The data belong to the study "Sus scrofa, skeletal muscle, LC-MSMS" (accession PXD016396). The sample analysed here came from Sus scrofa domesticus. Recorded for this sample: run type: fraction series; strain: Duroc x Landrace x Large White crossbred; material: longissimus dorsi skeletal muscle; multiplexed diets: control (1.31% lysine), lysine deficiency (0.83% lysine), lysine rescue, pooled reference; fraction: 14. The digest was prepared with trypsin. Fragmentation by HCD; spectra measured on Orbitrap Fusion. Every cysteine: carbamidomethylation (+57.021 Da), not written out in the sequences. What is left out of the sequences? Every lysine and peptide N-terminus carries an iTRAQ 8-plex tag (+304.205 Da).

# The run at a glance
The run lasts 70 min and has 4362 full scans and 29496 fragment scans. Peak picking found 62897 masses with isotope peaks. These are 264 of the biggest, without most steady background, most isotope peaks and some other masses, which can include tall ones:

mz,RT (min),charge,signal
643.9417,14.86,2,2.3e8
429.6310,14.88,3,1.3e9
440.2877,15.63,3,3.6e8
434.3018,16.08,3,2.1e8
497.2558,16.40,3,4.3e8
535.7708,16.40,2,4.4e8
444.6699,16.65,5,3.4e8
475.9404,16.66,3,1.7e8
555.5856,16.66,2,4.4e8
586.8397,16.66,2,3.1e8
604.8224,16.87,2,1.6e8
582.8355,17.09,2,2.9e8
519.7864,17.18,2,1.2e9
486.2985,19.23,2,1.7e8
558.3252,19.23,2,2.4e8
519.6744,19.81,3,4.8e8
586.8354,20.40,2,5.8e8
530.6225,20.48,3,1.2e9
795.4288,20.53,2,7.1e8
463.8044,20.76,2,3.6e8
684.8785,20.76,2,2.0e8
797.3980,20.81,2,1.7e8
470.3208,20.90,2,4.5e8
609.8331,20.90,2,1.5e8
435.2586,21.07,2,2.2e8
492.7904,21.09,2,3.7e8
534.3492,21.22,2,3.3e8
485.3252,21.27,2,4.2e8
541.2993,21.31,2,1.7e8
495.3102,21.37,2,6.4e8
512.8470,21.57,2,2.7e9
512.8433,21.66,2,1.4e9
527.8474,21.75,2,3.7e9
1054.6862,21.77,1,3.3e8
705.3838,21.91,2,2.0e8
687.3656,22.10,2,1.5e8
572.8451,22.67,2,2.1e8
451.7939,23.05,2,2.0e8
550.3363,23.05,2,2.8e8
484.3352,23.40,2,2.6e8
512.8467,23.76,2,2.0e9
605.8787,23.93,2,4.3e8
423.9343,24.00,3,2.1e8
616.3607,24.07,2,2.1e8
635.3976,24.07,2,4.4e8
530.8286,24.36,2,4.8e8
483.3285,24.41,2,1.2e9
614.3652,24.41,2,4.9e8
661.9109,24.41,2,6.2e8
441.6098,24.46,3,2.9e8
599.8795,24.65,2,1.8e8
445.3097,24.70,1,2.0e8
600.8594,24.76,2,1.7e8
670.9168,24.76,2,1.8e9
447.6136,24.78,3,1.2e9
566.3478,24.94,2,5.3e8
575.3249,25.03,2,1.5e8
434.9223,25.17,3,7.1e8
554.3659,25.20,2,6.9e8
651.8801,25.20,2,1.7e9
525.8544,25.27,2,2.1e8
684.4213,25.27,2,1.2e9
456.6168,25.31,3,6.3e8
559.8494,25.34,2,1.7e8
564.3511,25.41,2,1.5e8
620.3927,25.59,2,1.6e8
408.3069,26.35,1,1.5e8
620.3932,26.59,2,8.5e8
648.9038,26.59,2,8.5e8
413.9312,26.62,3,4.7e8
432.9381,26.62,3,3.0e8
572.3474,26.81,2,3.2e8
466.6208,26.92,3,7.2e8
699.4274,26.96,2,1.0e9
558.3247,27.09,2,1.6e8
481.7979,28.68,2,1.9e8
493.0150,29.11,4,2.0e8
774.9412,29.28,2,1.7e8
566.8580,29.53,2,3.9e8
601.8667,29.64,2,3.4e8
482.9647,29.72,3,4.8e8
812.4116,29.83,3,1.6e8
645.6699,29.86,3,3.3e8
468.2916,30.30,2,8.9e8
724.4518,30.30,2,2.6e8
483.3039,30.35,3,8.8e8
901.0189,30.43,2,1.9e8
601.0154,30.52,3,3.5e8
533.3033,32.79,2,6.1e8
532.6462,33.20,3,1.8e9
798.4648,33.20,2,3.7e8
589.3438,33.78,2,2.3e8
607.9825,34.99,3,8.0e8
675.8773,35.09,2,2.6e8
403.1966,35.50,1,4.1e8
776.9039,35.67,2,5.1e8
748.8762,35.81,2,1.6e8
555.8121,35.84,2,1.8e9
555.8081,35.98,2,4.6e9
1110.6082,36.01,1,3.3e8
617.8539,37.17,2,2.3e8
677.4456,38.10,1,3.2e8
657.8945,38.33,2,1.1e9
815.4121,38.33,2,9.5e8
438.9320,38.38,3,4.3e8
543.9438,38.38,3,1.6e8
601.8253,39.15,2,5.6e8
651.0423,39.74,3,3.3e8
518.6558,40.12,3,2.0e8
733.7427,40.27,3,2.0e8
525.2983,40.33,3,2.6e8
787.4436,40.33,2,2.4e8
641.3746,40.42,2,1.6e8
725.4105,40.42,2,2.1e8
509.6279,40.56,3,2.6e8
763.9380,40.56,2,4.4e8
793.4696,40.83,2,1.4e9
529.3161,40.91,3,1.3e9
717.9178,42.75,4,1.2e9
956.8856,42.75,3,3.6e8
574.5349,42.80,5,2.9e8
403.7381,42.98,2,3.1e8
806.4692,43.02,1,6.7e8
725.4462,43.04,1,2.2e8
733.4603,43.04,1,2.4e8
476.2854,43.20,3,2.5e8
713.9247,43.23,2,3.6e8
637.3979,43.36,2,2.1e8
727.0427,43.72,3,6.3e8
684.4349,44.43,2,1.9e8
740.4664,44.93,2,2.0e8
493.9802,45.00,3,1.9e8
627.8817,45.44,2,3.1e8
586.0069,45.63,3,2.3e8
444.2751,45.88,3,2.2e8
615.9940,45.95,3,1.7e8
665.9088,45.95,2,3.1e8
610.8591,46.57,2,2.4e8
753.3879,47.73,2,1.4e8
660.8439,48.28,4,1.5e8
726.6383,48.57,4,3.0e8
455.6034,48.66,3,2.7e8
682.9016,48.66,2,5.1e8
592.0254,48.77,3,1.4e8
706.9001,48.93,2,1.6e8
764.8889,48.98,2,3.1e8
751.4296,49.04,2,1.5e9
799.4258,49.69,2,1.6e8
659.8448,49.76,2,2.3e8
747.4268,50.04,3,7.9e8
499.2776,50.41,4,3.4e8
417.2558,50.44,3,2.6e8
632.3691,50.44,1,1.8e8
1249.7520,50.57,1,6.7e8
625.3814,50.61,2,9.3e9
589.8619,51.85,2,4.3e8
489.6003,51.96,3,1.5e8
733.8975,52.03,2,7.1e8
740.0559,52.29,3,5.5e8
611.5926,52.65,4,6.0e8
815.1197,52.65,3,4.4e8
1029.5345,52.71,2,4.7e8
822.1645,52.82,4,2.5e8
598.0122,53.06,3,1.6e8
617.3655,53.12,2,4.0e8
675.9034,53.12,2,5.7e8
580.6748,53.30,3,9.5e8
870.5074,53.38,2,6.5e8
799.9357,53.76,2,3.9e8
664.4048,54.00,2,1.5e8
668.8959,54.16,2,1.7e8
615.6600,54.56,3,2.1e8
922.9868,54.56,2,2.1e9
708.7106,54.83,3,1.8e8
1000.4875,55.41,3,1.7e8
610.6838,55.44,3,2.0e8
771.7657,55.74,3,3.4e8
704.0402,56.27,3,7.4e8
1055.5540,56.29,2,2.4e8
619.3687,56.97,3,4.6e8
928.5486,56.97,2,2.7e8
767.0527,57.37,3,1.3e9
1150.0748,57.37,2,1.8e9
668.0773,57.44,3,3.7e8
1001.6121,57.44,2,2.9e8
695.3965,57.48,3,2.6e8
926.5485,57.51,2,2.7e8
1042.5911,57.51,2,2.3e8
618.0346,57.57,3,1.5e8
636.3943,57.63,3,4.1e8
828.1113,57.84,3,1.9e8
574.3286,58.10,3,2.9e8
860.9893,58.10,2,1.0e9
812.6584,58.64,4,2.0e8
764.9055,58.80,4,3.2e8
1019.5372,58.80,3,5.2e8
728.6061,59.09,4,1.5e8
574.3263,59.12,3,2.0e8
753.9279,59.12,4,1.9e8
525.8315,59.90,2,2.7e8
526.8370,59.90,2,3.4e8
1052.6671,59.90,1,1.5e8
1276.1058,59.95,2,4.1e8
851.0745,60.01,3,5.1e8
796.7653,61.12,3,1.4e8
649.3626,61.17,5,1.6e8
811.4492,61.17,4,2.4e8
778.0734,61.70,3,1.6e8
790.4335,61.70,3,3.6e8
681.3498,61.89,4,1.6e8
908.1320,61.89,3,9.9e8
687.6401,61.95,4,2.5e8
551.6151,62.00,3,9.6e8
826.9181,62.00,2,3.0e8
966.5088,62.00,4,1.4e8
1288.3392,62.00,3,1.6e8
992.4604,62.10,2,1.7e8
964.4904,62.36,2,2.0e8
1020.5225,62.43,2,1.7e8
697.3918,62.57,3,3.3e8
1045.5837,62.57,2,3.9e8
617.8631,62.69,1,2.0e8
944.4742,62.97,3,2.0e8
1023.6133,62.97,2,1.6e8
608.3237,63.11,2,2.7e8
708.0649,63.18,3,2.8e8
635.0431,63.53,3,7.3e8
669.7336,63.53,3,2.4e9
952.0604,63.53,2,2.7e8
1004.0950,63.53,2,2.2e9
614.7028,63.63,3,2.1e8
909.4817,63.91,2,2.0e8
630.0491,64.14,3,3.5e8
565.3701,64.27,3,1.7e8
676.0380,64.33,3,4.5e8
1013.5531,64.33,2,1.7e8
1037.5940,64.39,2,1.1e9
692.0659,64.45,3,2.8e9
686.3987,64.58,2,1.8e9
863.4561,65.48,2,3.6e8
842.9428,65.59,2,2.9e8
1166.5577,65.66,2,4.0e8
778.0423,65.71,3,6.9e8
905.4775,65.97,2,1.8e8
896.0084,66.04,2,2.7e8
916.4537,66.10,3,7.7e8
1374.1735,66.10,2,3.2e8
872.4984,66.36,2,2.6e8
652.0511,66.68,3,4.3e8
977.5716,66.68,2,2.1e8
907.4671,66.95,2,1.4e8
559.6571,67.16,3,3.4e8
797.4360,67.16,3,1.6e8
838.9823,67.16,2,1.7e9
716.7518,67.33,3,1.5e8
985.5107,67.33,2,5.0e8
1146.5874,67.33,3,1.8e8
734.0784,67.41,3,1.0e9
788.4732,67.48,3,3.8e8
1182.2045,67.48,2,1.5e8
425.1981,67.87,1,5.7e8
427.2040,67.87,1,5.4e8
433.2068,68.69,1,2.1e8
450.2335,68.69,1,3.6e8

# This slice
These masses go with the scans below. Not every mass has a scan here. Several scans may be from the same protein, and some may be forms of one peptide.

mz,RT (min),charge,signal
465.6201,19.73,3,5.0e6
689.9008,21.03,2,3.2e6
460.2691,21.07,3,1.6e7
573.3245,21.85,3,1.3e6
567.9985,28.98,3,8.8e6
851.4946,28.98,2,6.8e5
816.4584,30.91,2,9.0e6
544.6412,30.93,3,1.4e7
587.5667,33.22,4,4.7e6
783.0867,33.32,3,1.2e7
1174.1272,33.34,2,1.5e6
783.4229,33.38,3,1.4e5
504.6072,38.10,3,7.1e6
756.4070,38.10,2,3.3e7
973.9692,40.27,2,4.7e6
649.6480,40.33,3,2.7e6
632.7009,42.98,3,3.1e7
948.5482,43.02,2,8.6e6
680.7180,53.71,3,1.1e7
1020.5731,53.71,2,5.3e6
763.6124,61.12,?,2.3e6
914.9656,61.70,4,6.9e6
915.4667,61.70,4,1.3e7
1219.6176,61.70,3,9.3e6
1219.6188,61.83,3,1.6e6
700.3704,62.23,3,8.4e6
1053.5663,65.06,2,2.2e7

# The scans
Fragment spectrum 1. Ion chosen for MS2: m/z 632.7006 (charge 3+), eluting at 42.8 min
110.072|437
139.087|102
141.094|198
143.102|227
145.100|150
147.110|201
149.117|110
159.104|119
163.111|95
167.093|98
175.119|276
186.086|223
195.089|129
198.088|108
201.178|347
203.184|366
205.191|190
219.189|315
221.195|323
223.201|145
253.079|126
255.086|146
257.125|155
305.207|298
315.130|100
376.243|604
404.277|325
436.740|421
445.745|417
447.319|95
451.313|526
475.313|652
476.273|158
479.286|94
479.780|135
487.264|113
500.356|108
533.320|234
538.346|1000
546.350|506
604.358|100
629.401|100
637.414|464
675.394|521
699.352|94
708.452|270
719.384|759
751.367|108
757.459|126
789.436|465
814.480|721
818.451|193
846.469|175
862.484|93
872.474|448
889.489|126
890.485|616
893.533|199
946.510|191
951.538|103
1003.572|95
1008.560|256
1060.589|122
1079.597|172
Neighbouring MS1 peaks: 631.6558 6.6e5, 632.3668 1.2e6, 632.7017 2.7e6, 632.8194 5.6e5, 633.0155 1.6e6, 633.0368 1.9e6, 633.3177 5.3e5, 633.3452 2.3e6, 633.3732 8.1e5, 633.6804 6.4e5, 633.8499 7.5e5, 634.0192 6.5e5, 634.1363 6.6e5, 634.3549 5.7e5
Ion assignments: {"y1 +K": 451.313, "y2 +S": 538.346, "y3 +V": 637.414, "y4 +A": 708.452, "y6 +GQ": 893.533, "b1 +A": 376.243, "b2 +V": 475.313, "b3 +A": 546.350, "b4 +E": 675.394, "b5 +N": 789.436, "b6 +T": 890.485, "b7 +L": 1003.572, "b8 +G": 1060.589, "b6-H2O": 872.474, "a2": 447.319, "a6": 862.484, "int. GQA": 257.125, "int. AEN": 315.130}
Hits:
- AVAENTLGQAVSK 0.99

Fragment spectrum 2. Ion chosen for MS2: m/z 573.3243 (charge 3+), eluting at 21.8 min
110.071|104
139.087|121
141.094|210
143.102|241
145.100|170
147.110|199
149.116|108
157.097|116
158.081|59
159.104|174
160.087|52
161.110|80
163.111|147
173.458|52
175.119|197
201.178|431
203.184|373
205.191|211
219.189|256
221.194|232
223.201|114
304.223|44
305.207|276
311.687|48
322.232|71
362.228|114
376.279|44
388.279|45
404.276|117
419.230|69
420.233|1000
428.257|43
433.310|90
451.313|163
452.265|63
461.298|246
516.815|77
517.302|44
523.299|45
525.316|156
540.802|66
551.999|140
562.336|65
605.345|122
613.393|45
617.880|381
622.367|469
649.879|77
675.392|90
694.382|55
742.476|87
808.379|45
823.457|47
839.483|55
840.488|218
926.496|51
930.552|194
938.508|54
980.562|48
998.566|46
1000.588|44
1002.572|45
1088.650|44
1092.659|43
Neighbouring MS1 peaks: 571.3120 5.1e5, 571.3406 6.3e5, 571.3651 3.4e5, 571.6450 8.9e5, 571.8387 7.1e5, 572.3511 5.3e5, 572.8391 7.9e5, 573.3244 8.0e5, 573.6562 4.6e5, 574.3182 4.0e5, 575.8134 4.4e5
Ion assignments: {"y1 +R": 175.119, "y4 +GPV": 428.257, "y5 +P": 525.316, "y6 +P": 622.367, "y6^2": 311.687, "y9^2 +PM(+15.99)K": 649.879, "b1 +D": 420.233, "b2 +P": 517.302, "y6-NH3": 605.345, "y9-CH4SO^2": 617.880, "precursor-CH4SO^3": 551.999}
Hits:
- DPM(+15.99)KPPGPVR 0.90

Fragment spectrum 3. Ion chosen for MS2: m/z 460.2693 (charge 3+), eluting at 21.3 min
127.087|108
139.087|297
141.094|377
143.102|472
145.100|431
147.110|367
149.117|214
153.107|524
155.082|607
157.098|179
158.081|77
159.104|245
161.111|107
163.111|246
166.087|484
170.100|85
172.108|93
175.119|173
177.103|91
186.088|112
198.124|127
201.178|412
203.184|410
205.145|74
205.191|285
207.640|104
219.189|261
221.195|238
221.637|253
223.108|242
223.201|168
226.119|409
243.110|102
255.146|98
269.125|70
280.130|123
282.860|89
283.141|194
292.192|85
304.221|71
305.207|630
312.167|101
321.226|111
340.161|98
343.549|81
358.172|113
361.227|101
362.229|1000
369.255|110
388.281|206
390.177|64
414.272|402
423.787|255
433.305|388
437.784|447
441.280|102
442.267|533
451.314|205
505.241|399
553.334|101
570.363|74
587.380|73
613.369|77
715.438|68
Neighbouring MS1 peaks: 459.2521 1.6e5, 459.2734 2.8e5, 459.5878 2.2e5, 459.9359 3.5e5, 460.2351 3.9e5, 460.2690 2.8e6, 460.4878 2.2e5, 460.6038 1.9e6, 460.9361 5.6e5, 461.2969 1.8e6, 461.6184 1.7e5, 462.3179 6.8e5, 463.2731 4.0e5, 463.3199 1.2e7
Ion assignments: {"y1 +F": 166.087, "y2 +G": 223.108, "y3 +G": 280.130, "y6 +PGA": 505.241, "b1^2 +H": 221.637}
Hits:
- HKPGAGGF 0.75
- none of these 0.25

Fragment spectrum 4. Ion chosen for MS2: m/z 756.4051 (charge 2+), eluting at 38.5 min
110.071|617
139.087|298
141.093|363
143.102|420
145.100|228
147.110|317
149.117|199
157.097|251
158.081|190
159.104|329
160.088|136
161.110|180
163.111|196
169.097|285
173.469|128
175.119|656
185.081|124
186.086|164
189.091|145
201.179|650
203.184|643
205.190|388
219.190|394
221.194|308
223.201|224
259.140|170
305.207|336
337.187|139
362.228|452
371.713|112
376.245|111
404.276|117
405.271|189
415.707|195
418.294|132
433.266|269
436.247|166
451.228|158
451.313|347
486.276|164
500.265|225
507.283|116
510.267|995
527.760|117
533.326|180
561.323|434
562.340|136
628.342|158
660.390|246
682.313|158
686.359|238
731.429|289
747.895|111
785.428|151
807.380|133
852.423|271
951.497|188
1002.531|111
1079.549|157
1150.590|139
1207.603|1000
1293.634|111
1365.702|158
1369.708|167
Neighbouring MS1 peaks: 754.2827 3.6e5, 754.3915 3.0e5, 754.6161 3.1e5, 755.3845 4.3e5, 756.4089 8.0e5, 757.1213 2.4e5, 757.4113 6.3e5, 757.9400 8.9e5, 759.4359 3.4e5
Ion assignments: {"y1 +R": 175.119, "y4 +SFT": 510.267, "y6 +GD": 682.313, "y8 +AV": 852.423, "y9 +V": 951.497, "y10 +Q": 1079.549, "y11 +A": 1150.590, "b1 +G": 362.228, "b2 +A": 433.266, "b3 +Q": 561.323, "b4 +V": 660.390, "b5 +A": 731.429, "y2-NH3": 259.140, "a2": 405.271, "a3": 533.326, "precursor-NH3^2": 747.895}
Hits:
- GAQVAVGDSFTR 0.99

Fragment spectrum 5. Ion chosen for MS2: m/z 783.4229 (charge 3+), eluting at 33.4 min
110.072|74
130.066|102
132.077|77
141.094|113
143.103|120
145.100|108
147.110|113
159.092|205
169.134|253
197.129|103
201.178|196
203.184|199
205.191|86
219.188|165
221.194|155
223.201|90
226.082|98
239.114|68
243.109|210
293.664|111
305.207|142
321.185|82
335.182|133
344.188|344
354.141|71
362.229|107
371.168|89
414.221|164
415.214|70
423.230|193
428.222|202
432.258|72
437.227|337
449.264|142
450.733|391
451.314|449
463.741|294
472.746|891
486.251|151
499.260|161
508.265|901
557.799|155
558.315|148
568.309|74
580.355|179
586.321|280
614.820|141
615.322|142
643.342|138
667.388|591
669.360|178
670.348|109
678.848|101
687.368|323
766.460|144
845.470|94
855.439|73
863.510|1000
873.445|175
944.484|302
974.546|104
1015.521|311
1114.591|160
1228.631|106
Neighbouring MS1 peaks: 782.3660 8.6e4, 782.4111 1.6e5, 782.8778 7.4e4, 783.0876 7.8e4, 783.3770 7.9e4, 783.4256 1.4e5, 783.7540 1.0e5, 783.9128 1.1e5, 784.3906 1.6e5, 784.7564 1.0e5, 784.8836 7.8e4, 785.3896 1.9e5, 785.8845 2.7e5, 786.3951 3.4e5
Ion assignments: {"y1 +K": 451.314, "y2 +E": 580.355, "y3 +S": 667.388, "y4 +V": 766.460, "y5 +P": 863.510, "y5^2": 432.258, "b1 +G": 362.229, "b2 +S": 449.264, "b3 +H": 586.321, "b3^2": 293.664, "b4 +T": 687.368, "b4^2": 344.188, "b5 +W": 873.445, "b5^2": 437.227, "b6 +A": 944.484, "b6^2": 472.746, "b7 +A": 1015.521, "b7^2": 508.265, "b8 +V": 1114.591, "b8^2": 557.799, "b9 +N": 1228.631, "b9^2": 614.820, "b10^2 +Q": 678.848, "y6-NH3": 974.546, "b3-H2O": 568.309, "b4-H2O": 669.360, "b4-H2O^2": 335.182, "b5-H2O": 855.439, "b5-H2O^2": 428.222, "b6-H2O^2": 463.741, "b7-H2O^2": 499.260, "int. PV-CO": 169.134, "int. PV": 197.129, "int. HT": 239.114, "int. NQ": 243.109, "int. NQQ": 371.168, "Imm-H": 110.072, "Imm-W": 159.092, "b9^2 iso1": 615.322}
Hits:
- GSHTWAAVNQQPVSEK at M+1 0.99

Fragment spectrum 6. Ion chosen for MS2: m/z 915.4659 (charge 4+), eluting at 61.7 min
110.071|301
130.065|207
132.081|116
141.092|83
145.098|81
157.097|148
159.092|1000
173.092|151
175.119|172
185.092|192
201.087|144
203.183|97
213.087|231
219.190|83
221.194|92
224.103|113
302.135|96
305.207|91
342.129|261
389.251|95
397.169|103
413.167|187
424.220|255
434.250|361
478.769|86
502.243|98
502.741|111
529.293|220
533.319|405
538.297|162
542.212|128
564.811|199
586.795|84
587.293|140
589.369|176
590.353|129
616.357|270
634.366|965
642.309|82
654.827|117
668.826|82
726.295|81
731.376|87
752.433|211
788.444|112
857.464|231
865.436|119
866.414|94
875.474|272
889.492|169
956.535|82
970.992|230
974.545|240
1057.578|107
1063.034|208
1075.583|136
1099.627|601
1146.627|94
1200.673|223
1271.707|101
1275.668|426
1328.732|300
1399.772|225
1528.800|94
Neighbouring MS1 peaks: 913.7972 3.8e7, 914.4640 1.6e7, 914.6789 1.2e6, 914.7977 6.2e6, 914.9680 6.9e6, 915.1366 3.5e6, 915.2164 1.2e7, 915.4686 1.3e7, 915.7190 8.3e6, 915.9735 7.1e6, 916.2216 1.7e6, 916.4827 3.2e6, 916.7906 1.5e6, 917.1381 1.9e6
Ion assignments: {"y1 +R": 175.119, "y3 +LT": 389.251, "y5 +TV": 589.369, "y6 +Y": 752.433, "y7 +H": 889.492, "y9 +PL": 1099.627, "y10 +T": 1200.673, "y11 +A": 1271.707, "y12 +G": 1328.732, "y13 +A": 1399.772, "y14 +E": 1528.800, "y18^2": 970.992, "y20^2 +PS": 1063.034, "b1 +E": 434.250, "b2 +V": 533.319, "b3 +T": 634.366, "b5 +PG": 788.444, "b6 +S": 875.474, "b7 +V": 974.545, "b8 +T": 1075.583, "b9 +A": 1146.627, "b10 +E": 1275.668, "b3-H2O": 616.357, "b6-H2O": 857.464, "b7-H2O": 956.535, "b8-H2O": 1057.578, "int. TA-CO": 145.098, "int. PS-CO": 157.097, "int. TA": 173.092, "int. PS": 185.092, "int. AE": 201.087, "int. PD": 213.087, "int. TAE": 302.135, "int. PDE": 342.129, "int. PSPD": 397.169, "int. PDEA": 413.167, "int. PDEAE": 542.212, "Imm-H": 110.071, "Imm-W": 159.092}
Hits:
- EVTPGSVTAEWAPSPDEAEAGATPLHYTVLTR at M+2 0.99

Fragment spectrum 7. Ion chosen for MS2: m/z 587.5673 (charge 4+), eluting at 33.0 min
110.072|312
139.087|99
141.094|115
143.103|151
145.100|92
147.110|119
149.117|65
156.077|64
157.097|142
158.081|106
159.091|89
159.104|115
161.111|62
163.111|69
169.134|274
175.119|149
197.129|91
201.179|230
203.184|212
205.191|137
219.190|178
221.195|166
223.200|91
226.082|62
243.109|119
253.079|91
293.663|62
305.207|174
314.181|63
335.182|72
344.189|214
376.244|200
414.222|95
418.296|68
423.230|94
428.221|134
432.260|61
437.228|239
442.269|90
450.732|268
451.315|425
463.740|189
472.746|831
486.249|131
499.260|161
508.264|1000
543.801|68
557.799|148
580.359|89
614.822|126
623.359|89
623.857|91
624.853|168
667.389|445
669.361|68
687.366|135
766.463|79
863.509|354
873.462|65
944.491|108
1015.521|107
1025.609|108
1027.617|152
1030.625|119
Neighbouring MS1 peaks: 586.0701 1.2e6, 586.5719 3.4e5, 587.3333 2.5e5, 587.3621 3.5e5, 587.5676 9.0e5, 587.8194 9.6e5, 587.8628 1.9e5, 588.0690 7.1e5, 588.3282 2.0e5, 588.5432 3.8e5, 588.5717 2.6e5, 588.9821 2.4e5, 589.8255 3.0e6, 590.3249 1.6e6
Ion assignments: {"y1 +K": 451.315, "y2 +E": 580.359, "y3 +S": 667.389, "y4 +V": 766.463, "y5 +P": 863.509, "y5^2": 432.260, "b3^2 +GSH": 293.663, "b4 +T": 687.366, "b4^2": 344.189, "b5 +W": 873.462, "b5^2": 437.228, "b6 +A": 944.491, "b6^2": 472.746, "b7 +A": 1015.521, "b7^2": 508.264, "b8^2 +V": 557.799, "b9^2 +N": 614.822, "b4-H2O": 669.361, "b4-H2O^2": 335.182, "b5-H2O^2": 428.221, "b6-H2O^2": 463.740, "b7-H2O^2": 499.260, "int. PV-CO": 169.134, "int. PV": 197.129, "int. NQ": 243.109, "Imm-H": 110.072, "Imm-W": 159.091}
Hits:
- GSHTWAAVNQQPVSEK 0.99

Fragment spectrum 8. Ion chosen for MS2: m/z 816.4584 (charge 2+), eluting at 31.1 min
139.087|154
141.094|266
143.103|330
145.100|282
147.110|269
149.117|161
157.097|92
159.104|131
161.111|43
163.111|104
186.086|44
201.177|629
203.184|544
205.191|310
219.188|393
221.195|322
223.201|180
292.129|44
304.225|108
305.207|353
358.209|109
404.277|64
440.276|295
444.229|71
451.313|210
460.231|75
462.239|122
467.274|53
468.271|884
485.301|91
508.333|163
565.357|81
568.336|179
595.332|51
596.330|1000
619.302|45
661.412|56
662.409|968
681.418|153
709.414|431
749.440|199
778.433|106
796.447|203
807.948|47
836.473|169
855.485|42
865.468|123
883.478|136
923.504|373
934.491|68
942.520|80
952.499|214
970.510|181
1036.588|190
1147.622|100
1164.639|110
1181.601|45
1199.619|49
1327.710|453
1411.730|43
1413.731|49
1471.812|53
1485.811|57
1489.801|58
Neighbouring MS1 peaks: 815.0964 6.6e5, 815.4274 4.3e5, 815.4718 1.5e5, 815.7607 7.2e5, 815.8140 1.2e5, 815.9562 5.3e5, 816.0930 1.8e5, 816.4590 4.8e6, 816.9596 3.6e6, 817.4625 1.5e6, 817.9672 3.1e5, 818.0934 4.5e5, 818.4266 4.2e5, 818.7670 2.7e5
Ion assignments: {"y1 +K": 451.313, "y2 +G": 508.333, "y3 +G": 565.357, "y4 +P": 662.409, "y5 +S": 749.440, "y6 +S": 836.473, "y7 +S": 923.504, "y8 +I": 1036.588, "y9 +Q": 1164.639, "b1 +Y": 468.271, "b2 +Q": 596.330, "b3 +I": 709.414, "b4 +S": 796.447, "b5 +S": 883.478, "b6 +S": 970.510, "b9 +PGG": 1181.601, "y9-NH3": 1147.622, "b4-H2O": 778.433, "b5-H2O": 865.468, "b6-H2O": 952.499, "a1": 440.276, "a2": 568.336, "a3": 681.418, "a5": 855.485, "precursor-NH3^2": 807.948}
Hits:
- YQISSSPGGK 0.99

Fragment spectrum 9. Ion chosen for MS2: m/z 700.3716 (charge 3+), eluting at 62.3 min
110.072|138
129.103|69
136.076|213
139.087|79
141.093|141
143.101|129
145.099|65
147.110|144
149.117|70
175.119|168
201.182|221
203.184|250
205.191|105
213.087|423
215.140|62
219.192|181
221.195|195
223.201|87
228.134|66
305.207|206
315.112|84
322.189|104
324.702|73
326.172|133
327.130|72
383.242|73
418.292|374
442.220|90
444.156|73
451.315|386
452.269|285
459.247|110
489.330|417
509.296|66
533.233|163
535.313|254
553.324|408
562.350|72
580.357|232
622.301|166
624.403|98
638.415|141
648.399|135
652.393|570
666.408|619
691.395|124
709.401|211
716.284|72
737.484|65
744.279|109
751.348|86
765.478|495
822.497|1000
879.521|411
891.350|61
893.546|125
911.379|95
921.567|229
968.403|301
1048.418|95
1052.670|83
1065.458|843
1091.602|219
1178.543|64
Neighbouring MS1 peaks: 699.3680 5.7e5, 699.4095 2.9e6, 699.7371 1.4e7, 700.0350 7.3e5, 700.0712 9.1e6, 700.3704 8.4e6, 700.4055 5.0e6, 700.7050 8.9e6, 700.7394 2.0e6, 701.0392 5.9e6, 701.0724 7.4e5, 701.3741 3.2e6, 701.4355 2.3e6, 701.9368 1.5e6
Ion assignments: {"y1 +R": 175.119, "y2 +F": 322.189, "y3 +H": 459.247, "y4 +Y": 622.301, "y5 +E": 751.348, "y6 +C": 911.379, "y7 +G": 968.403, "y8 +P": 1065.458, "y8^2": 533.233, "y9 +L": 1178.543, "b2 +FT": 553.324, "b3 +L": 666.408, "b4 +V": 765.478, "b5 +G": 822.497, "b6 +V": 921.567, "y3-NH3": 442.220, "y8-NH3": 1048.418, "b2-H2O": 535.313, "b3-H2O": 648.399, "a3": 638.415, "a4": 737.484, "int. TL": 215.140, "int. PGC": 315.112, "int. PGCE": 444.156, "int. PGCEYH": 744.279, "Imm-H": 110.072, "Imm-Y": 136.076}
Hits:
- FTLVGVLPGCEYHFR 0.99
Likely co-fragmented peptide: LAYINPDLALEEK [z=3] - y1 451.315, b2 489.330, y2 580.357, b3 652.393, y3 709.401, b5 879.521, b7 1091.602

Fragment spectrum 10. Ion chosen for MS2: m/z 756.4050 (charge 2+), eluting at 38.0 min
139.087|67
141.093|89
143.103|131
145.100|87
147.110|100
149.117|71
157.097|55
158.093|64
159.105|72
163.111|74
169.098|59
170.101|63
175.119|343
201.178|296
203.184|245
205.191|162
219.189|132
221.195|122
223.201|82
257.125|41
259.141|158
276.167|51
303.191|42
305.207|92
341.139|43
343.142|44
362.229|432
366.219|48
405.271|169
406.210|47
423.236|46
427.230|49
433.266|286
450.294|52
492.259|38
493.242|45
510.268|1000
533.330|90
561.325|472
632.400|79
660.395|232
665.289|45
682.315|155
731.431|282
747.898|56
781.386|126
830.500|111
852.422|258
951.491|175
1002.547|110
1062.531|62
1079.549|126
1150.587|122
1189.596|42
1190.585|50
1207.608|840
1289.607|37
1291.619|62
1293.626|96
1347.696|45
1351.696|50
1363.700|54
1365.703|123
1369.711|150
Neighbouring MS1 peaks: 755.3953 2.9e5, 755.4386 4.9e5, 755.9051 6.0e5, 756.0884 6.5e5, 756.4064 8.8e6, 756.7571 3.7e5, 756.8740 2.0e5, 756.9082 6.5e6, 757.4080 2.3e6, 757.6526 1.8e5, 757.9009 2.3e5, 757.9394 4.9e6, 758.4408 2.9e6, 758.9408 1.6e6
Same precursor as scan 4 and at about the same time. The peaks in common include that scan's b5, y1, y4, y6, y8, y9, y10 and y11.
Ion assignments: {"y1 +R": 175.119, "y2 +T": 276.167, "y3 +F": 423.236, "y4 +S": 510.268, "y6 +GD": 682.315, "y7 +V": 781.386, "y8 +A": 852.422, "y9 +V": 951.491, "y10 +Q": 1079.549, "y11 +A": 1150.587, "b2 +GA": 433.266, "b3 +Q": 561.325, "b4 +V": 660.395, "b5 +A": 731.431, "b6 +V": 830.500, "b8 +GD": 1002.547, "y1-NH3": 158.093, "y2-NH3": 259.141, "y3-NH3": 406.210, "y4-H2O": 492.259, "y4-NH3": 493.242, "y6-NH3": 665.289, "y10-NH3": 1062.531, "a2": 405.271, "a3": 533.330, "a4": 632.400, "precursor-NH3^2": 747.898, "int. VG": 157.097}
Hits:
- GAQVAVGDSFTR 0.99

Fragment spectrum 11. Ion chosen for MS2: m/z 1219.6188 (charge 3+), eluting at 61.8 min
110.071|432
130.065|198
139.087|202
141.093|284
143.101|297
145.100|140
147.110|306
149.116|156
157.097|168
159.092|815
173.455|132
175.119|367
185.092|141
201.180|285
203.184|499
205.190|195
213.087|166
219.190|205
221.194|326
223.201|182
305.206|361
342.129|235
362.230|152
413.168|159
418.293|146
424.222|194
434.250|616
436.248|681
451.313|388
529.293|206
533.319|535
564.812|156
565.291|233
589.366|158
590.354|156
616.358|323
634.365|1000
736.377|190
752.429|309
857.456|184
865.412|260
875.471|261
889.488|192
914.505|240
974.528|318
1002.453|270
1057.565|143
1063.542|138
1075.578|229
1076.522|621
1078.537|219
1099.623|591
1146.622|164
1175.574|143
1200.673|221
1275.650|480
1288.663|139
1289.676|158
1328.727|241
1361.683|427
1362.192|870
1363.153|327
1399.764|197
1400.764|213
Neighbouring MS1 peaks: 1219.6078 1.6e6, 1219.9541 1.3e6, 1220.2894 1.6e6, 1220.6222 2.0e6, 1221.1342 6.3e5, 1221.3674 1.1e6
Ion assignments: {"y1 +R": 175.119, "y5": 589.366, "y6 +Y": 752.429, "y7 +H": 889.488, "y9 +PL": 1099.623, "y10 +T": 1200.673, "y12 +GA": 1328.727, "y13 +A": 1399.764, "b1 +E": 434.250, "b2 +V": 533.319, "b3 +T": 634.365, "b6 +PGS": 875.471, "b7 +V": 974.528, "b8 +T": 1075.578, "b9 +A": 1146.622, "b10 +E": 1275.650, "y7-H2O^2": 436.248, "b3-H2O": 616.358, "b6-H2O": 857.456, "b8-H2O": 1057.565, "int. PS-CO": 157.097, "int. PS": 185.092, "int. PD": 213.087, "int. PDE": 342.129, "Imm-H": 110.071, "Imm-W": 159.092, "y13 iso1": 1400.764}
Hits:
- EVTPGSVTAEWAPSPDEAEAGATPLHYTVLTR 0.99

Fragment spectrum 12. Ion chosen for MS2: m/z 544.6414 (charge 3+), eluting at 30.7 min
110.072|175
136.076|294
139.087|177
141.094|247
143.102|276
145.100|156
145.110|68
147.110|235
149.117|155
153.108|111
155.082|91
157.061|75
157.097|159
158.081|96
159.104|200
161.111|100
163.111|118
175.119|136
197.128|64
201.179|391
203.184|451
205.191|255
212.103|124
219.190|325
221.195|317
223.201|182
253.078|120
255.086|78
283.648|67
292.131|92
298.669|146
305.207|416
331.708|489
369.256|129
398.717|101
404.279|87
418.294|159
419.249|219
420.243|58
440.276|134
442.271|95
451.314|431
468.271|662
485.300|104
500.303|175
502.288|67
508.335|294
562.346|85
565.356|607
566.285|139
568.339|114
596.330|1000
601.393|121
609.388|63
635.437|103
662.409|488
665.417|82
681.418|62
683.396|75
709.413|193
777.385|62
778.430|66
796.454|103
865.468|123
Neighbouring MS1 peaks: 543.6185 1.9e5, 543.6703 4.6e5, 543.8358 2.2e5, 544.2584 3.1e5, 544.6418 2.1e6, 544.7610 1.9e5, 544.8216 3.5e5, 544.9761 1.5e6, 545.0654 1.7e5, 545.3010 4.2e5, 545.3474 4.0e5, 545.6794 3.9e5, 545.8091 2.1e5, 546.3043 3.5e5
Same neutral mass as scan 8, in a different charge state and at about the same time. The peaks in common include scan 8's b1, b2, b3, y1, y2, y3 and y4.
Ion assignments: {"y1 +K": 451.314, "y2 +G": 508.335, "y3 +G": 565.356, "y4 +P": 662.409, "y4^2": 331.708, "b1 +Y": 468.271, "b2 +Q": 596.330, "b3 +I": 709.413, "b4-H2O": 778.430, "b5-H2O": 865.468, "a1": 440.276, "a2": 568.339, "a3": 681.418, "int. PG": 155.082, "int. PGG": 212.103, "Imm-Y": 136.076, "whole tag": 305.207}
Hits:
- YQISSSPGGK 0.99

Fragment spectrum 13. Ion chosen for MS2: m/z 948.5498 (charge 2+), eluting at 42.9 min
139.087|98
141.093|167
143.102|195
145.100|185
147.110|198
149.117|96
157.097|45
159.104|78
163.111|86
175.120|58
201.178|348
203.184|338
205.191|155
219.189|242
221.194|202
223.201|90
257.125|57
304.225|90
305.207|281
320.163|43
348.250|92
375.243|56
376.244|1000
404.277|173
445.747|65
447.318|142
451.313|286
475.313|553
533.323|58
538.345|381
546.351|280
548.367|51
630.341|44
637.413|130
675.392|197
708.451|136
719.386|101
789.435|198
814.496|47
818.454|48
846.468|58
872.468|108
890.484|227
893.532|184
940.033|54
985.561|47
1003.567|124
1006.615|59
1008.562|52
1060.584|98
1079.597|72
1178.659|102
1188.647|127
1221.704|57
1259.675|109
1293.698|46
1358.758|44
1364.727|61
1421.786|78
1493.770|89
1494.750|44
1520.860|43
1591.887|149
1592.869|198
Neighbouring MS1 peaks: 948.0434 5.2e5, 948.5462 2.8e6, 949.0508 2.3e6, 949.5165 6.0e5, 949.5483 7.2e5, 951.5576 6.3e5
The same neutral mass as scan 1, in a different charge state and at about the same time. Recurring here: that scan's b6, b7, b8, y1, y2, y3, y4 and y6.
Ion assignments: {"y1 +K": 451.313, "y2 +S": 538.345, "y3 +V": 637.413, "y4 +A": 708.451, "y6 +GQ": 893.532, "y7 +L": 1006.615, "y9 +NT": 1221.704, "y11 +AE": 1421.786, "y12 +V": 1520.860, "b1 +A": 376.244, "b2 +V": 475.313, "b3 +A": 546.351, "b4 +E": 675.392, "b5 +N": 789.435, "b6 +T": 890.484, "b7 +L": 1003.567, "b8 +G": 1060.584, "b9 +Q": 1188.647, "b10 +A": 1259.675, "b11 +V": 1358.758, "b6-H2O": 872.468, "b7-H2O": 985.561, "a1": 348.250, "a2": 447.318, "precursor-NH3^2": 940.033}
Hits:
- AVAENTLGQAVSK 0.99

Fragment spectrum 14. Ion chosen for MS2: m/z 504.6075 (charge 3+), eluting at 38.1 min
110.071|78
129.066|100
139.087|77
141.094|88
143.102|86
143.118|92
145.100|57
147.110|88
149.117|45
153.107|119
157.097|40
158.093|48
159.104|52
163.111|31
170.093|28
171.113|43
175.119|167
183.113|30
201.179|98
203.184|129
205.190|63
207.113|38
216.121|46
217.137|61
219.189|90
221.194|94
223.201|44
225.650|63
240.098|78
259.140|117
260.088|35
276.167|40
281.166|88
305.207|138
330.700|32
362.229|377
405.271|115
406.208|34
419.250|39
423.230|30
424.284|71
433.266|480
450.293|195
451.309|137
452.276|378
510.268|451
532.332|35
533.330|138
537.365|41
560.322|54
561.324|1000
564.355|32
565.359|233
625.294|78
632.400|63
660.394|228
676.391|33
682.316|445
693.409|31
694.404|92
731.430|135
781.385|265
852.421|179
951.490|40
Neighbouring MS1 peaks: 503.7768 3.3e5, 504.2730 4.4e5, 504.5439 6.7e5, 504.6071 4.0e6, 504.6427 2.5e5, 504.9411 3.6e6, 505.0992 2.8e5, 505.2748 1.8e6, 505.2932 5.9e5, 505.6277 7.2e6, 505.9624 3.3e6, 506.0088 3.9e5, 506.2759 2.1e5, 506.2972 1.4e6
The same neutral mass as scan 4, at another charge and at about the same time. Recurring here: that scan's b3, b4, b5, y1, y4, y6, y8 and y9.
Ion assignments: {"y1 +R": 175.119, "y2 +T": 276.167, "y4 +SF": 510.268, "y5 +D": 625.294, "y6 +G": 682.316, "y7 +V": 781.385, "y8 +A": 852.421, "y9 +V": 951.490, "b3 +GAQ": 561.324, "b4 +V": 660.394, "b5 +A": 731.430, "y1-NH3": 158.093, "y2-NH3": 259.140, "y3-NH3": 406.208, "a3": 533.330, "a4": 632.400, "int. VA-CO": 143.118, "int. VG": 157.097, "int. VA": 171.113, "int. GDS": 260.088}
Hits:
- GAQVAVGDSFTR 0.99

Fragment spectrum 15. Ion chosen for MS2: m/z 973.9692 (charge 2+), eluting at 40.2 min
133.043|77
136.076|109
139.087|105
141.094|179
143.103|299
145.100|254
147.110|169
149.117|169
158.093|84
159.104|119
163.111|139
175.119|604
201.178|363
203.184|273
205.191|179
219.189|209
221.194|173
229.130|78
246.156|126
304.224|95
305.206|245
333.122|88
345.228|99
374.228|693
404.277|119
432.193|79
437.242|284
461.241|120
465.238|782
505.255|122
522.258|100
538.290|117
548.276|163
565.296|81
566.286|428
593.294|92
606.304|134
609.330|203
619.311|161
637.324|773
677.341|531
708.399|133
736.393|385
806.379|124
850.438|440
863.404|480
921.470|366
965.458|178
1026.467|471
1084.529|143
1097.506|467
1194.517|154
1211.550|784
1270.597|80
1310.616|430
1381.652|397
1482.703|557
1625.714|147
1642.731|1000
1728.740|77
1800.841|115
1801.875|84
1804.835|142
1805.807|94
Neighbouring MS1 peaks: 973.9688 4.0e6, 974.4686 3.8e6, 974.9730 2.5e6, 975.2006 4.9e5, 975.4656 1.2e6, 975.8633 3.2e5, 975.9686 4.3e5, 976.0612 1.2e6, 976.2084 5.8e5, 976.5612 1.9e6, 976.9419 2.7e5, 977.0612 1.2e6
Ion assignments: {"y1 +R": 175.119, "y2 +A": 246.156, "y3 +V": 345.228, "y4 +C": 505.255, "y5 +T": 606.304, "y6 +A": 677.341, "y7 +E": 806.379, "y8 +G": 863.404, "y9 +Y": 1026.467, "y10 +A": 1097.506, "y11 +N": 1211.550, "y12 +V": 1310.616, "y13 +A": 1381.652, "y14 +T": 1482.703, "b1 +C": 465.238, "b2 +T": 566.286, "b3 +A": 637.324, "b4 +V": 736.393, "b5 +N": 850.438, "b6 +A": 921.470, "b7 +Y": 1084.529, "b9 +GE": 1270.597, "y1-NH3": 158.093, "y2-NH3": 229.130, "y11-NH3": 1194.517, "b2-H2O": 548.276, "b3-H2O": 619.311, "a1": 437.242, "a2": 538.290, "a3": 609.330, "a4": 708.399, "precursor-NH3^2": 965.458, "int. ATC": 333.122, "int. ATCV": 432.193, "Imm-C(cam)": 133.043, "Imm-Y": 136.076}
Hits:
- CTAVNAYGEATCVAR 0.99

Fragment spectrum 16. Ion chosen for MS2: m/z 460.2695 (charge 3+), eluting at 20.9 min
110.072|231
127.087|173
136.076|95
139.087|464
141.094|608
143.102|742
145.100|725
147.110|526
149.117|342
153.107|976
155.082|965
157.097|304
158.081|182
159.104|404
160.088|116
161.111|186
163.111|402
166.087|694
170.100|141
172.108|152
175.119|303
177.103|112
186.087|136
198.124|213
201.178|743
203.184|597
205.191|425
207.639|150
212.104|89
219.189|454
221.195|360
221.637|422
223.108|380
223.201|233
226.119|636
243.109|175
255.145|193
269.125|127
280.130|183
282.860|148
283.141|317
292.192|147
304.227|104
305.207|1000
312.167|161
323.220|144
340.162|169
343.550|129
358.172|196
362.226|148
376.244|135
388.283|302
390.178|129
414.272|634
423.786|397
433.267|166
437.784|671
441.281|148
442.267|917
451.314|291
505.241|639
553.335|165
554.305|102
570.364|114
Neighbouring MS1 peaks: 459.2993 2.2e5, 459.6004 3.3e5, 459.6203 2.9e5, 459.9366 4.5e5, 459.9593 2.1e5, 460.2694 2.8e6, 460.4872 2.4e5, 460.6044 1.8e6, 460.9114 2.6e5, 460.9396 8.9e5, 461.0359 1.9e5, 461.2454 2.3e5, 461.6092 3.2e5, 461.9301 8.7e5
Ion assignments: {"y1 +F": 166.087, "y2 +G": 223.108, "y3 +G": 280.130, "y6 +PGA": 505.241, "b1 +H": 442.267, "b1^2": 221.637, "b2^2 +K": 437.784, "a1": 414.272, "int. GAG": 186.087, "int. PGA": 226.119, "int. GAGG": 243.109, "int. PGAG": 283.141, "int. PGAGG": 340.162, "Imm-H": 110.072}
Hits:
- HKPGAGGF 0.95

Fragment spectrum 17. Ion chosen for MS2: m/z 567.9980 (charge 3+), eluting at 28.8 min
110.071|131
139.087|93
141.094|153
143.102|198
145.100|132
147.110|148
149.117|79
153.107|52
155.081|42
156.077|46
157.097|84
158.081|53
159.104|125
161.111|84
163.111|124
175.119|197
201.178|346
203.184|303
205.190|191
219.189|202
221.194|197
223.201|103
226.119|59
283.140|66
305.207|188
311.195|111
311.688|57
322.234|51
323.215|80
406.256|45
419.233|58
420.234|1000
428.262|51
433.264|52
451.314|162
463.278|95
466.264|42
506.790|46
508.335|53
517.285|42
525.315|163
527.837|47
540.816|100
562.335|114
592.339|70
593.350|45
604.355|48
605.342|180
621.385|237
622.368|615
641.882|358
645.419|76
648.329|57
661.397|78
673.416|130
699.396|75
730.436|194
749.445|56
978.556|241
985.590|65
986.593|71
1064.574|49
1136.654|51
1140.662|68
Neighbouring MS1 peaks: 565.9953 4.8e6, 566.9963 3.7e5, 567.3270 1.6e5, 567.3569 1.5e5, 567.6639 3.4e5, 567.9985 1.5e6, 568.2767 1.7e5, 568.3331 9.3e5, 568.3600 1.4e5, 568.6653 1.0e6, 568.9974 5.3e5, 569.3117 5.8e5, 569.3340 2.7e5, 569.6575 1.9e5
Against scan 2, this peptide measures about 15.98 Da lighter. Recurring here: that scan's b1, y1, y4, y5, y6 and y6^2. Moved by the same mass, divided by the ion's charge: scan 2's y9^2 to 641.882.
Ion assignments: {"y1 +R": 175.119, "y4 +GPV": 428.262, "y5 +P": 525.315, "y6 +P": 622.368, "y6^2": 311.688, "y7^2 +K": 527.837, "y8^2 +M": 593.350, "y9^2 +P": 641.882, "b1 +D": 420.234, "b2 +P": 517.285, "b3 +M": 648.329, "b4^2 +K": 540.816, "y6-NH3": 605.342, "precursor-NH3^3": 562.335, "int. PMK": 661.397}
Hits:
- DPMKPPGPVR 0.99

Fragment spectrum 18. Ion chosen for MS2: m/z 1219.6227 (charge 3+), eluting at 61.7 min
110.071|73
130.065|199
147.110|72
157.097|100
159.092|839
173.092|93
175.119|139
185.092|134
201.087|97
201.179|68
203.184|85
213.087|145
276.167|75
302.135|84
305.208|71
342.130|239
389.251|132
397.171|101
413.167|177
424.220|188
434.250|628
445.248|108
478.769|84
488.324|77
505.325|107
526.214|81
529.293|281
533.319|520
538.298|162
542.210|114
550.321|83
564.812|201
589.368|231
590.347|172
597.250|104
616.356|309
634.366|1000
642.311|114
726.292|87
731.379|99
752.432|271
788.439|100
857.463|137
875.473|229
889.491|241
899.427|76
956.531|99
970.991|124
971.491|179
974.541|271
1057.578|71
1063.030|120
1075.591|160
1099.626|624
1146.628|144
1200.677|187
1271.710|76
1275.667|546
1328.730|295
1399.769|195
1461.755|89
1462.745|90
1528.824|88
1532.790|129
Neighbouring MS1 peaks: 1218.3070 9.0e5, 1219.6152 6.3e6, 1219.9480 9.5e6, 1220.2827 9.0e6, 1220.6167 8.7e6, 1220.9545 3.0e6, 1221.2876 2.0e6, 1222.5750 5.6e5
Same precursor as scan 11 and at about the same time. Recurring here: scan 11's y1, y5, y6, y7, y9, y10, y12 and y13.
Ion assignments: {"y1 +R": 175.119, "y2 +T": 276.167, "y3 +L": 389.251, "y4 +V": 488.324, "y5 +T": 589.368, "y6 +Y": 752.432, "y7 +H": 889.491, "y7^2": 445.248, "y9 +PL": 1099.626, "y9^2": 550.321, "y10 +T": 1200.677, "y11 +A": 1271.710, "y12 +G": 1328.730, "y13 +A": 1399.769, "y14 +E": 1528.824, "y18^2": 970.991, "y20^2 +PS": 1063.030, "b1 +E": 434.250, "b2 +V": 533.319, "b3 +T": 634.366, "b5 +PG": 788.439, "b6 +S": 875.473, "b7 +V": 974.541, "b8 +T": 1075.591, "b9 +A": 1146.628, "b10 +E": 1275.667, "b11 +W": 1461.755, "b12 +A": 1532.790, "b3-H2O": 616.356, "b6-H2O": 857.463, "b7-H2O": 956.531, "b8-H2O": 1057.578, "a2": 505.325, "int. PS-CO": 157.097, "int. TA": 173.092, "int. PS": 185.092, "int. AE": 201.087, "int. PD": 213.087, "int. TAE": 302.135, "int. PDE": 342.130, "int. PSPD": 397.171, "int. PDEA": 413.167, "int. PSPDE": 526.214, "int. PDEAE": 542.210, "int. PSPDEA": 597.250, "Imm-H": 110.071, "Imm-W": 159.092, "y18^2 iso1": 971.491}
Hits:
- EVTPGSVTAEWAPSPDEAEAGATPLHYTVLTR 0.90

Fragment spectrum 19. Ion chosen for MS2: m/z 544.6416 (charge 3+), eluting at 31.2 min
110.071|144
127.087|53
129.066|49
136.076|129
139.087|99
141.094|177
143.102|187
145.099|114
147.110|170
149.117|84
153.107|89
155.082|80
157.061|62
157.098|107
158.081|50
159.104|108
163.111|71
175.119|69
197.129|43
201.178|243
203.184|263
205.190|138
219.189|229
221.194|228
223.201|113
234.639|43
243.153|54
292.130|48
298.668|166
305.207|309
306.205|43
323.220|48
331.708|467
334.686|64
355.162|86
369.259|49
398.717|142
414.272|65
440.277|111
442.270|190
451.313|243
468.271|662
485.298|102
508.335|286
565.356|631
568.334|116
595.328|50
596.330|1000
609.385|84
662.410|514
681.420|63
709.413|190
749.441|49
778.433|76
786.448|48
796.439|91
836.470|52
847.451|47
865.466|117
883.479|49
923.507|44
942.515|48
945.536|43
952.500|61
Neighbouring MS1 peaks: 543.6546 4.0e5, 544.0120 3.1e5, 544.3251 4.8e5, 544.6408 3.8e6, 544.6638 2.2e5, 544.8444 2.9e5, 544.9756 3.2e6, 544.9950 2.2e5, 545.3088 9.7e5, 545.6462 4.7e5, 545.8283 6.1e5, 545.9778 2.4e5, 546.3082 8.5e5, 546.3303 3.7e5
The same precursor as scan 12 and at about the same time. Shared peaks include that scan's b1, b2, b3, y1, y2, y3, y4 and y4^2.
Ion assignments: {"y1 +K": 451.313, "y2 +G": 508.335, "y3 +G": 565.356, "y4 +P": 662.410, "y4^2": 331.708, "y5 +S": 749.441, "y6 +S": 836.470, "y7 +S": 923.507, "b1 +Y": 468.271, "b2 +Q": 596.330, "b3 +I": 709.413, "b4 +S": 796.439, "b5 +S": 883.479, "b4-H2O": 778.433, "b5-H2O": 865.466, "b6-H2O": 952.500, "a1": 440.277, "a2": 568.334, "a3": 681.420, "int. PG-CO": 127.087, "int. PG": 155.082, "Imm-Y": 136.076}
Hits:
- YQISSSPGGK 0.99

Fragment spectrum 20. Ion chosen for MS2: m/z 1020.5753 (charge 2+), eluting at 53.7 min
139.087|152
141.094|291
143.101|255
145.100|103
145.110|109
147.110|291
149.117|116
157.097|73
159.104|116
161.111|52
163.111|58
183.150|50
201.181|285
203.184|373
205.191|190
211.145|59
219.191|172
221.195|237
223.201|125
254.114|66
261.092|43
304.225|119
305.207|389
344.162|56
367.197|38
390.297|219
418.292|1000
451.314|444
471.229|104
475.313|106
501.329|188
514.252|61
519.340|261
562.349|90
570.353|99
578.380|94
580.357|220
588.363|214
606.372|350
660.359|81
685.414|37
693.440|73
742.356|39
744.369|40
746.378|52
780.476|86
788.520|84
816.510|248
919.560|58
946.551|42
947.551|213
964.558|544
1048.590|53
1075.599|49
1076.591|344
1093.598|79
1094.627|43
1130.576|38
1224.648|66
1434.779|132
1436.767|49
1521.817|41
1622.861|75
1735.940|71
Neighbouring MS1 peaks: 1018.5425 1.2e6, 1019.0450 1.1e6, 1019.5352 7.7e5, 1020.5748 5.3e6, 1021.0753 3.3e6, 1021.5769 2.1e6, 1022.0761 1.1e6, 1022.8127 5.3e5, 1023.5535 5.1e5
Ion assignments: {"y1 +K": 451.314, "y2 +E": 580.357, "y3 +I": 693.440, "y4 +S": 780.476, "y6 +PS": 964.558, "y7 +E": 1093.598, "y8 +M": 1224.648, "y10 +PL": 1434.779, "y11 +S": 1521.817, "y12 +T": 1622.861, "b1 +I": 418.292, "b2 +T": 519.340, "b3 +S": 606.372, "b5 +PL": 816.510, "b6 +M": 947.551, "b7 +E": 1076.591, "y2-H2O": 562.349, "y6-H2O": 946.551, "y7-H2O": 1075.599, "y9-H2O^2": 660.359, "b2-H2O": 501.329, "b3-H2O": 588.363, "b4-H2O": 685.414, "a1": 390.297, "a3": 578.380, "a5": 788.520, "a6": 919.560, "a7": 1048.590, "int. PL-CO": 183.150, "int. PL": 211.145, "int. ME": 261.092, "int. PLME": 471.229, "int. PSSIE": 514.252}
Hits:
- ITSPLMEPSSIEK 0.99

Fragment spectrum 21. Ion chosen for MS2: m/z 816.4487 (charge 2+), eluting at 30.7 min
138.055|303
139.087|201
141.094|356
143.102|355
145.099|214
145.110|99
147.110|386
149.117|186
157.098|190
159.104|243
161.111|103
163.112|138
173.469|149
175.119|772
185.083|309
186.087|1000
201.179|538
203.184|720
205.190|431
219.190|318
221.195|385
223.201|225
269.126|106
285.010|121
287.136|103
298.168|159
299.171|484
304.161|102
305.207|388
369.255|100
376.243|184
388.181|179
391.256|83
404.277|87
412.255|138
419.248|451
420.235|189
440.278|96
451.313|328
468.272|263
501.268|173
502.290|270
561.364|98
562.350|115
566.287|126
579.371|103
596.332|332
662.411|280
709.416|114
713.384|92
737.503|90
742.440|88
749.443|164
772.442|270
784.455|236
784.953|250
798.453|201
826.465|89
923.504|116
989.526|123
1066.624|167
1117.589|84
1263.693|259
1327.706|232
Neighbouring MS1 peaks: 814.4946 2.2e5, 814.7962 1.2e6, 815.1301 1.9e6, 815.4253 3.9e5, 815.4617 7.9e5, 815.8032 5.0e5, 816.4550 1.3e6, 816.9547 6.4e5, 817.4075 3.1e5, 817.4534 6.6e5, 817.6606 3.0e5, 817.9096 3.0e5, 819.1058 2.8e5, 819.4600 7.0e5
The same precursor as scan 8 and at about the same time. The peaks in common include scan 8's b1, b2, b3, y1, y4, y5 and y7.
Ion assignments: {"y1 +K": 451.313, "y4 +PGG": 662.411, "y5 +S": 749.443, "y7 +SS": 923.504, "b1 +Y": 468.272, "b2 +Q": 596.332, "b3 +I": 709.416, "a1": 440.278}
Hits:
- YQISSSPGGK 0.90

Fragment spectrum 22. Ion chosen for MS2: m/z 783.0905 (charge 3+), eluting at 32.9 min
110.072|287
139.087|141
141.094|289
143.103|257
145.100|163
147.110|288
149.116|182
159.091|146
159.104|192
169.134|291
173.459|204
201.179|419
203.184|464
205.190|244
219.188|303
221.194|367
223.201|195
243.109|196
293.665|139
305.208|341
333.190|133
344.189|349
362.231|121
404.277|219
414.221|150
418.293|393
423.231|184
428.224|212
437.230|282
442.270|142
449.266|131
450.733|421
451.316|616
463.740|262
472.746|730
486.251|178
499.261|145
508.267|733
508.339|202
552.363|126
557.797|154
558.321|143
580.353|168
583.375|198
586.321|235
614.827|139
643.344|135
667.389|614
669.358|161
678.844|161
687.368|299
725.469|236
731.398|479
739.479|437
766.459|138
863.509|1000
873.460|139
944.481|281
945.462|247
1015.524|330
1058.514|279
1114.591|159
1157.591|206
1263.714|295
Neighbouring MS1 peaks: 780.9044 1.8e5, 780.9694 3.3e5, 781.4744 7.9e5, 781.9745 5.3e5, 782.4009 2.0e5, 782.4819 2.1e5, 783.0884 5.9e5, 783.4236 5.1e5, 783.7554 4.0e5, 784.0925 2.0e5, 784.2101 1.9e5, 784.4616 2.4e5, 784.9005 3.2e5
Same neutral mass as scan 7, in a different charge state and at about the same time. Shared peaks include that scan's b7^2, b8^2, b9^2, y1, y2, y3, y4 and y5.
Ion assignments: {"y1 +K": 451.316, "y2 +E": 580.353, "y3 +S": 667.389, "y4 +V": 766.459, "y5 +P": 863.509, "b1 +G": 362.231, "b2 +S": 449.266, "b3 +H": 586.321, "b3^2": 293.665, "b4 +T": 687.368, "b4^2": 344.189, "b5 +W": 873.460, "b5^2": 437.230, "b6 +A": 944.481, "b6^2": 472.746, "b7 +A": 1015.524, "b7^2": 508.267, "b8 +V": 1114.591, "b8^2": 557.797, "b9^2 +N": 614.827, "b10^2 +Q": 678.844, "b4-H2O": 669.358, "b5-H2O^2": 428.224, "b6-H2O^2": 463.740, "b7-H2O^2": 499.261, "a3": 558.321, "int. NQ": 243.109, "Imm-H": 110.072, "Imm-W": 159.091}
Hits:
- GSHTWAAVNQQPVSEK 0.99

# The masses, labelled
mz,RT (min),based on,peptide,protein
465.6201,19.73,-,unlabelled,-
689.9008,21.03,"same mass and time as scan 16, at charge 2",HKPGAGGF,Immunoglobulin-like and fibronectin type III domain-containing protein 1 (A0A8D0MV62)
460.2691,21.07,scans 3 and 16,HKPGAGGF,Immunoglobulin-like and fibronectin type III domain-containing protein 1 (A0A8D0MV62)
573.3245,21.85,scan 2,DPM(+15.99)KPPGPVR,Immunoglobulin-like and fibronectin type III domain-containing protein 1 (A0A8D0MV62)
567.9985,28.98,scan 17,DPMKPPGPVR,Immunoglobulin-like and fibronectin type III domain-containing protein 1 (A0A8D0MV62)
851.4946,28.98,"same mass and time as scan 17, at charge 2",DPMKPPGPVR,Immunoglobulin-like and fibronectin type III domain-containing protein 1 (A0A8D0MV62)
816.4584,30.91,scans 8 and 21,YQISSSPGGK,Immunoglobulin-like and fibronectin type III domain-containing protein 1 (A0A8D0MV62)
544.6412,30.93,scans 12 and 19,YQISSSPGGK,Immunoglobulin-like and fibronectin type III domain-containing protein 1 (A0A8D0MV62)
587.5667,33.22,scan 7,GSHTWAAVNQQPVSEK,Immunoglobulin-like and fibronectin type III domain-containing protein 1 (A0A8D0MV62)
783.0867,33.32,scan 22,GSHTWAAVNQQPVSEK,Immunoglobulin-like and fibronectin type III domain-containing protein 1 (A0A8D0MV62)
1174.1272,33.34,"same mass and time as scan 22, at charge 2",GSHTWAAVNQQPVSEK,Immunoglobulin-like and fibronectin type III domain-containing protein 1 (A0A8D0MV62)
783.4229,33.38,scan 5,GSHTWAAVNQQPVSEK at M+1,Immunoglobulin-like and fibronectin type III domain-containing protein 1 (A0A8D0MV62)
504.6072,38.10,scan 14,GAQVAVGDSFTR,Immunoglobulin-like and fibronectin type III domain-containing protein 1 (A0A8D0MV62)
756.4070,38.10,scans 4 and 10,GAQVAVGDSFTR,Immunoglobulin-like and fibronectin type III domain-containing protein 1 (A0A8D0MV62)
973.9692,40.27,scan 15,CTAVNAYGEATCVAR,Immunoglobulin-like and fibronectin type III domain-containing protein 1 (A0A8D0MV62)
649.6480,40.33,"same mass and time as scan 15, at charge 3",CTAVNAYGEATCVAR,Immunoglobulin-like and fibronectin type III domain-containing protein 1 (A0A8D0MV62)
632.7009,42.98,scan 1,AVAENTLGQAVSK,Immunoglobulin-like and fibronectin type III domain-containing protein 1 (A0A8D0MV62)
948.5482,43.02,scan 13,AVAENTLGQAVSK,Immunoglobulin-like and fibronectin type III domain-containing protein 1 (A0A8D0MV62)
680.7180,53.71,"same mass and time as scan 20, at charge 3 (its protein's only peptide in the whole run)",ITSPLMEPSSIEK,PSMA5 (rests on one peptide)
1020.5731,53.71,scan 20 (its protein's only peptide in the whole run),ITSPLMEPSSIEK,PSMA5 (rests on one peptide)
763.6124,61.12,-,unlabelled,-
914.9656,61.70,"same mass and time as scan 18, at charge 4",EVTPGSVTAEWAPSPDEAEAGATPLHYTVLTR,Immunoglobulin-like and fibronectin type III domain-containing protein 1 (A0A8D0MV62)
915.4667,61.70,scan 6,EVTPGSVTAEWAPSPDEAEAGATPLHYTVLTR at M+2,Immunoglobulin-like and fibronectin type III domain-containing protein 1 (A0A8D0MV62)
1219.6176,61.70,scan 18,EVTPGSVTAEWAPSPDEAEAGATPLHYTVLTR,Immunoglobulin-like and fibronectin type III domain-containing protein 1 (A0A8D0MV62)
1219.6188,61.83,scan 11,EVTPGSVTAEWAPSPDEAEAGATPLHYTVLTR,Immunoglobulin-like and fibronectin type III domain-containing protein 1 (A0A8D0MV62)
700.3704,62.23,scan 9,FTLVGVLPGCEYHFR,Immunoglobulin-like and fibronectin type III domain-containing protein 1 (A0A8D0MV62)
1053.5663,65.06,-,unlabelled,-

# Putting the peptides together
- Scans 1, 2, 4, 5, 6, 7, 8, 9, 10, 11, 12, 13, 14, 15, 16, 17, 18, 19, 21 and 22: 9 peptides of Immunoglobulin-like and fibronectin type III domain-containing protein 1 (A0A8D0MV62). These scans cover residues 76-85, 104-118, 440-447, 596-607, 786-801, 840-849, 1051-1082, 1101-1115 and 1232-1244 of its 1254 residues. Scan 3 may belong here too.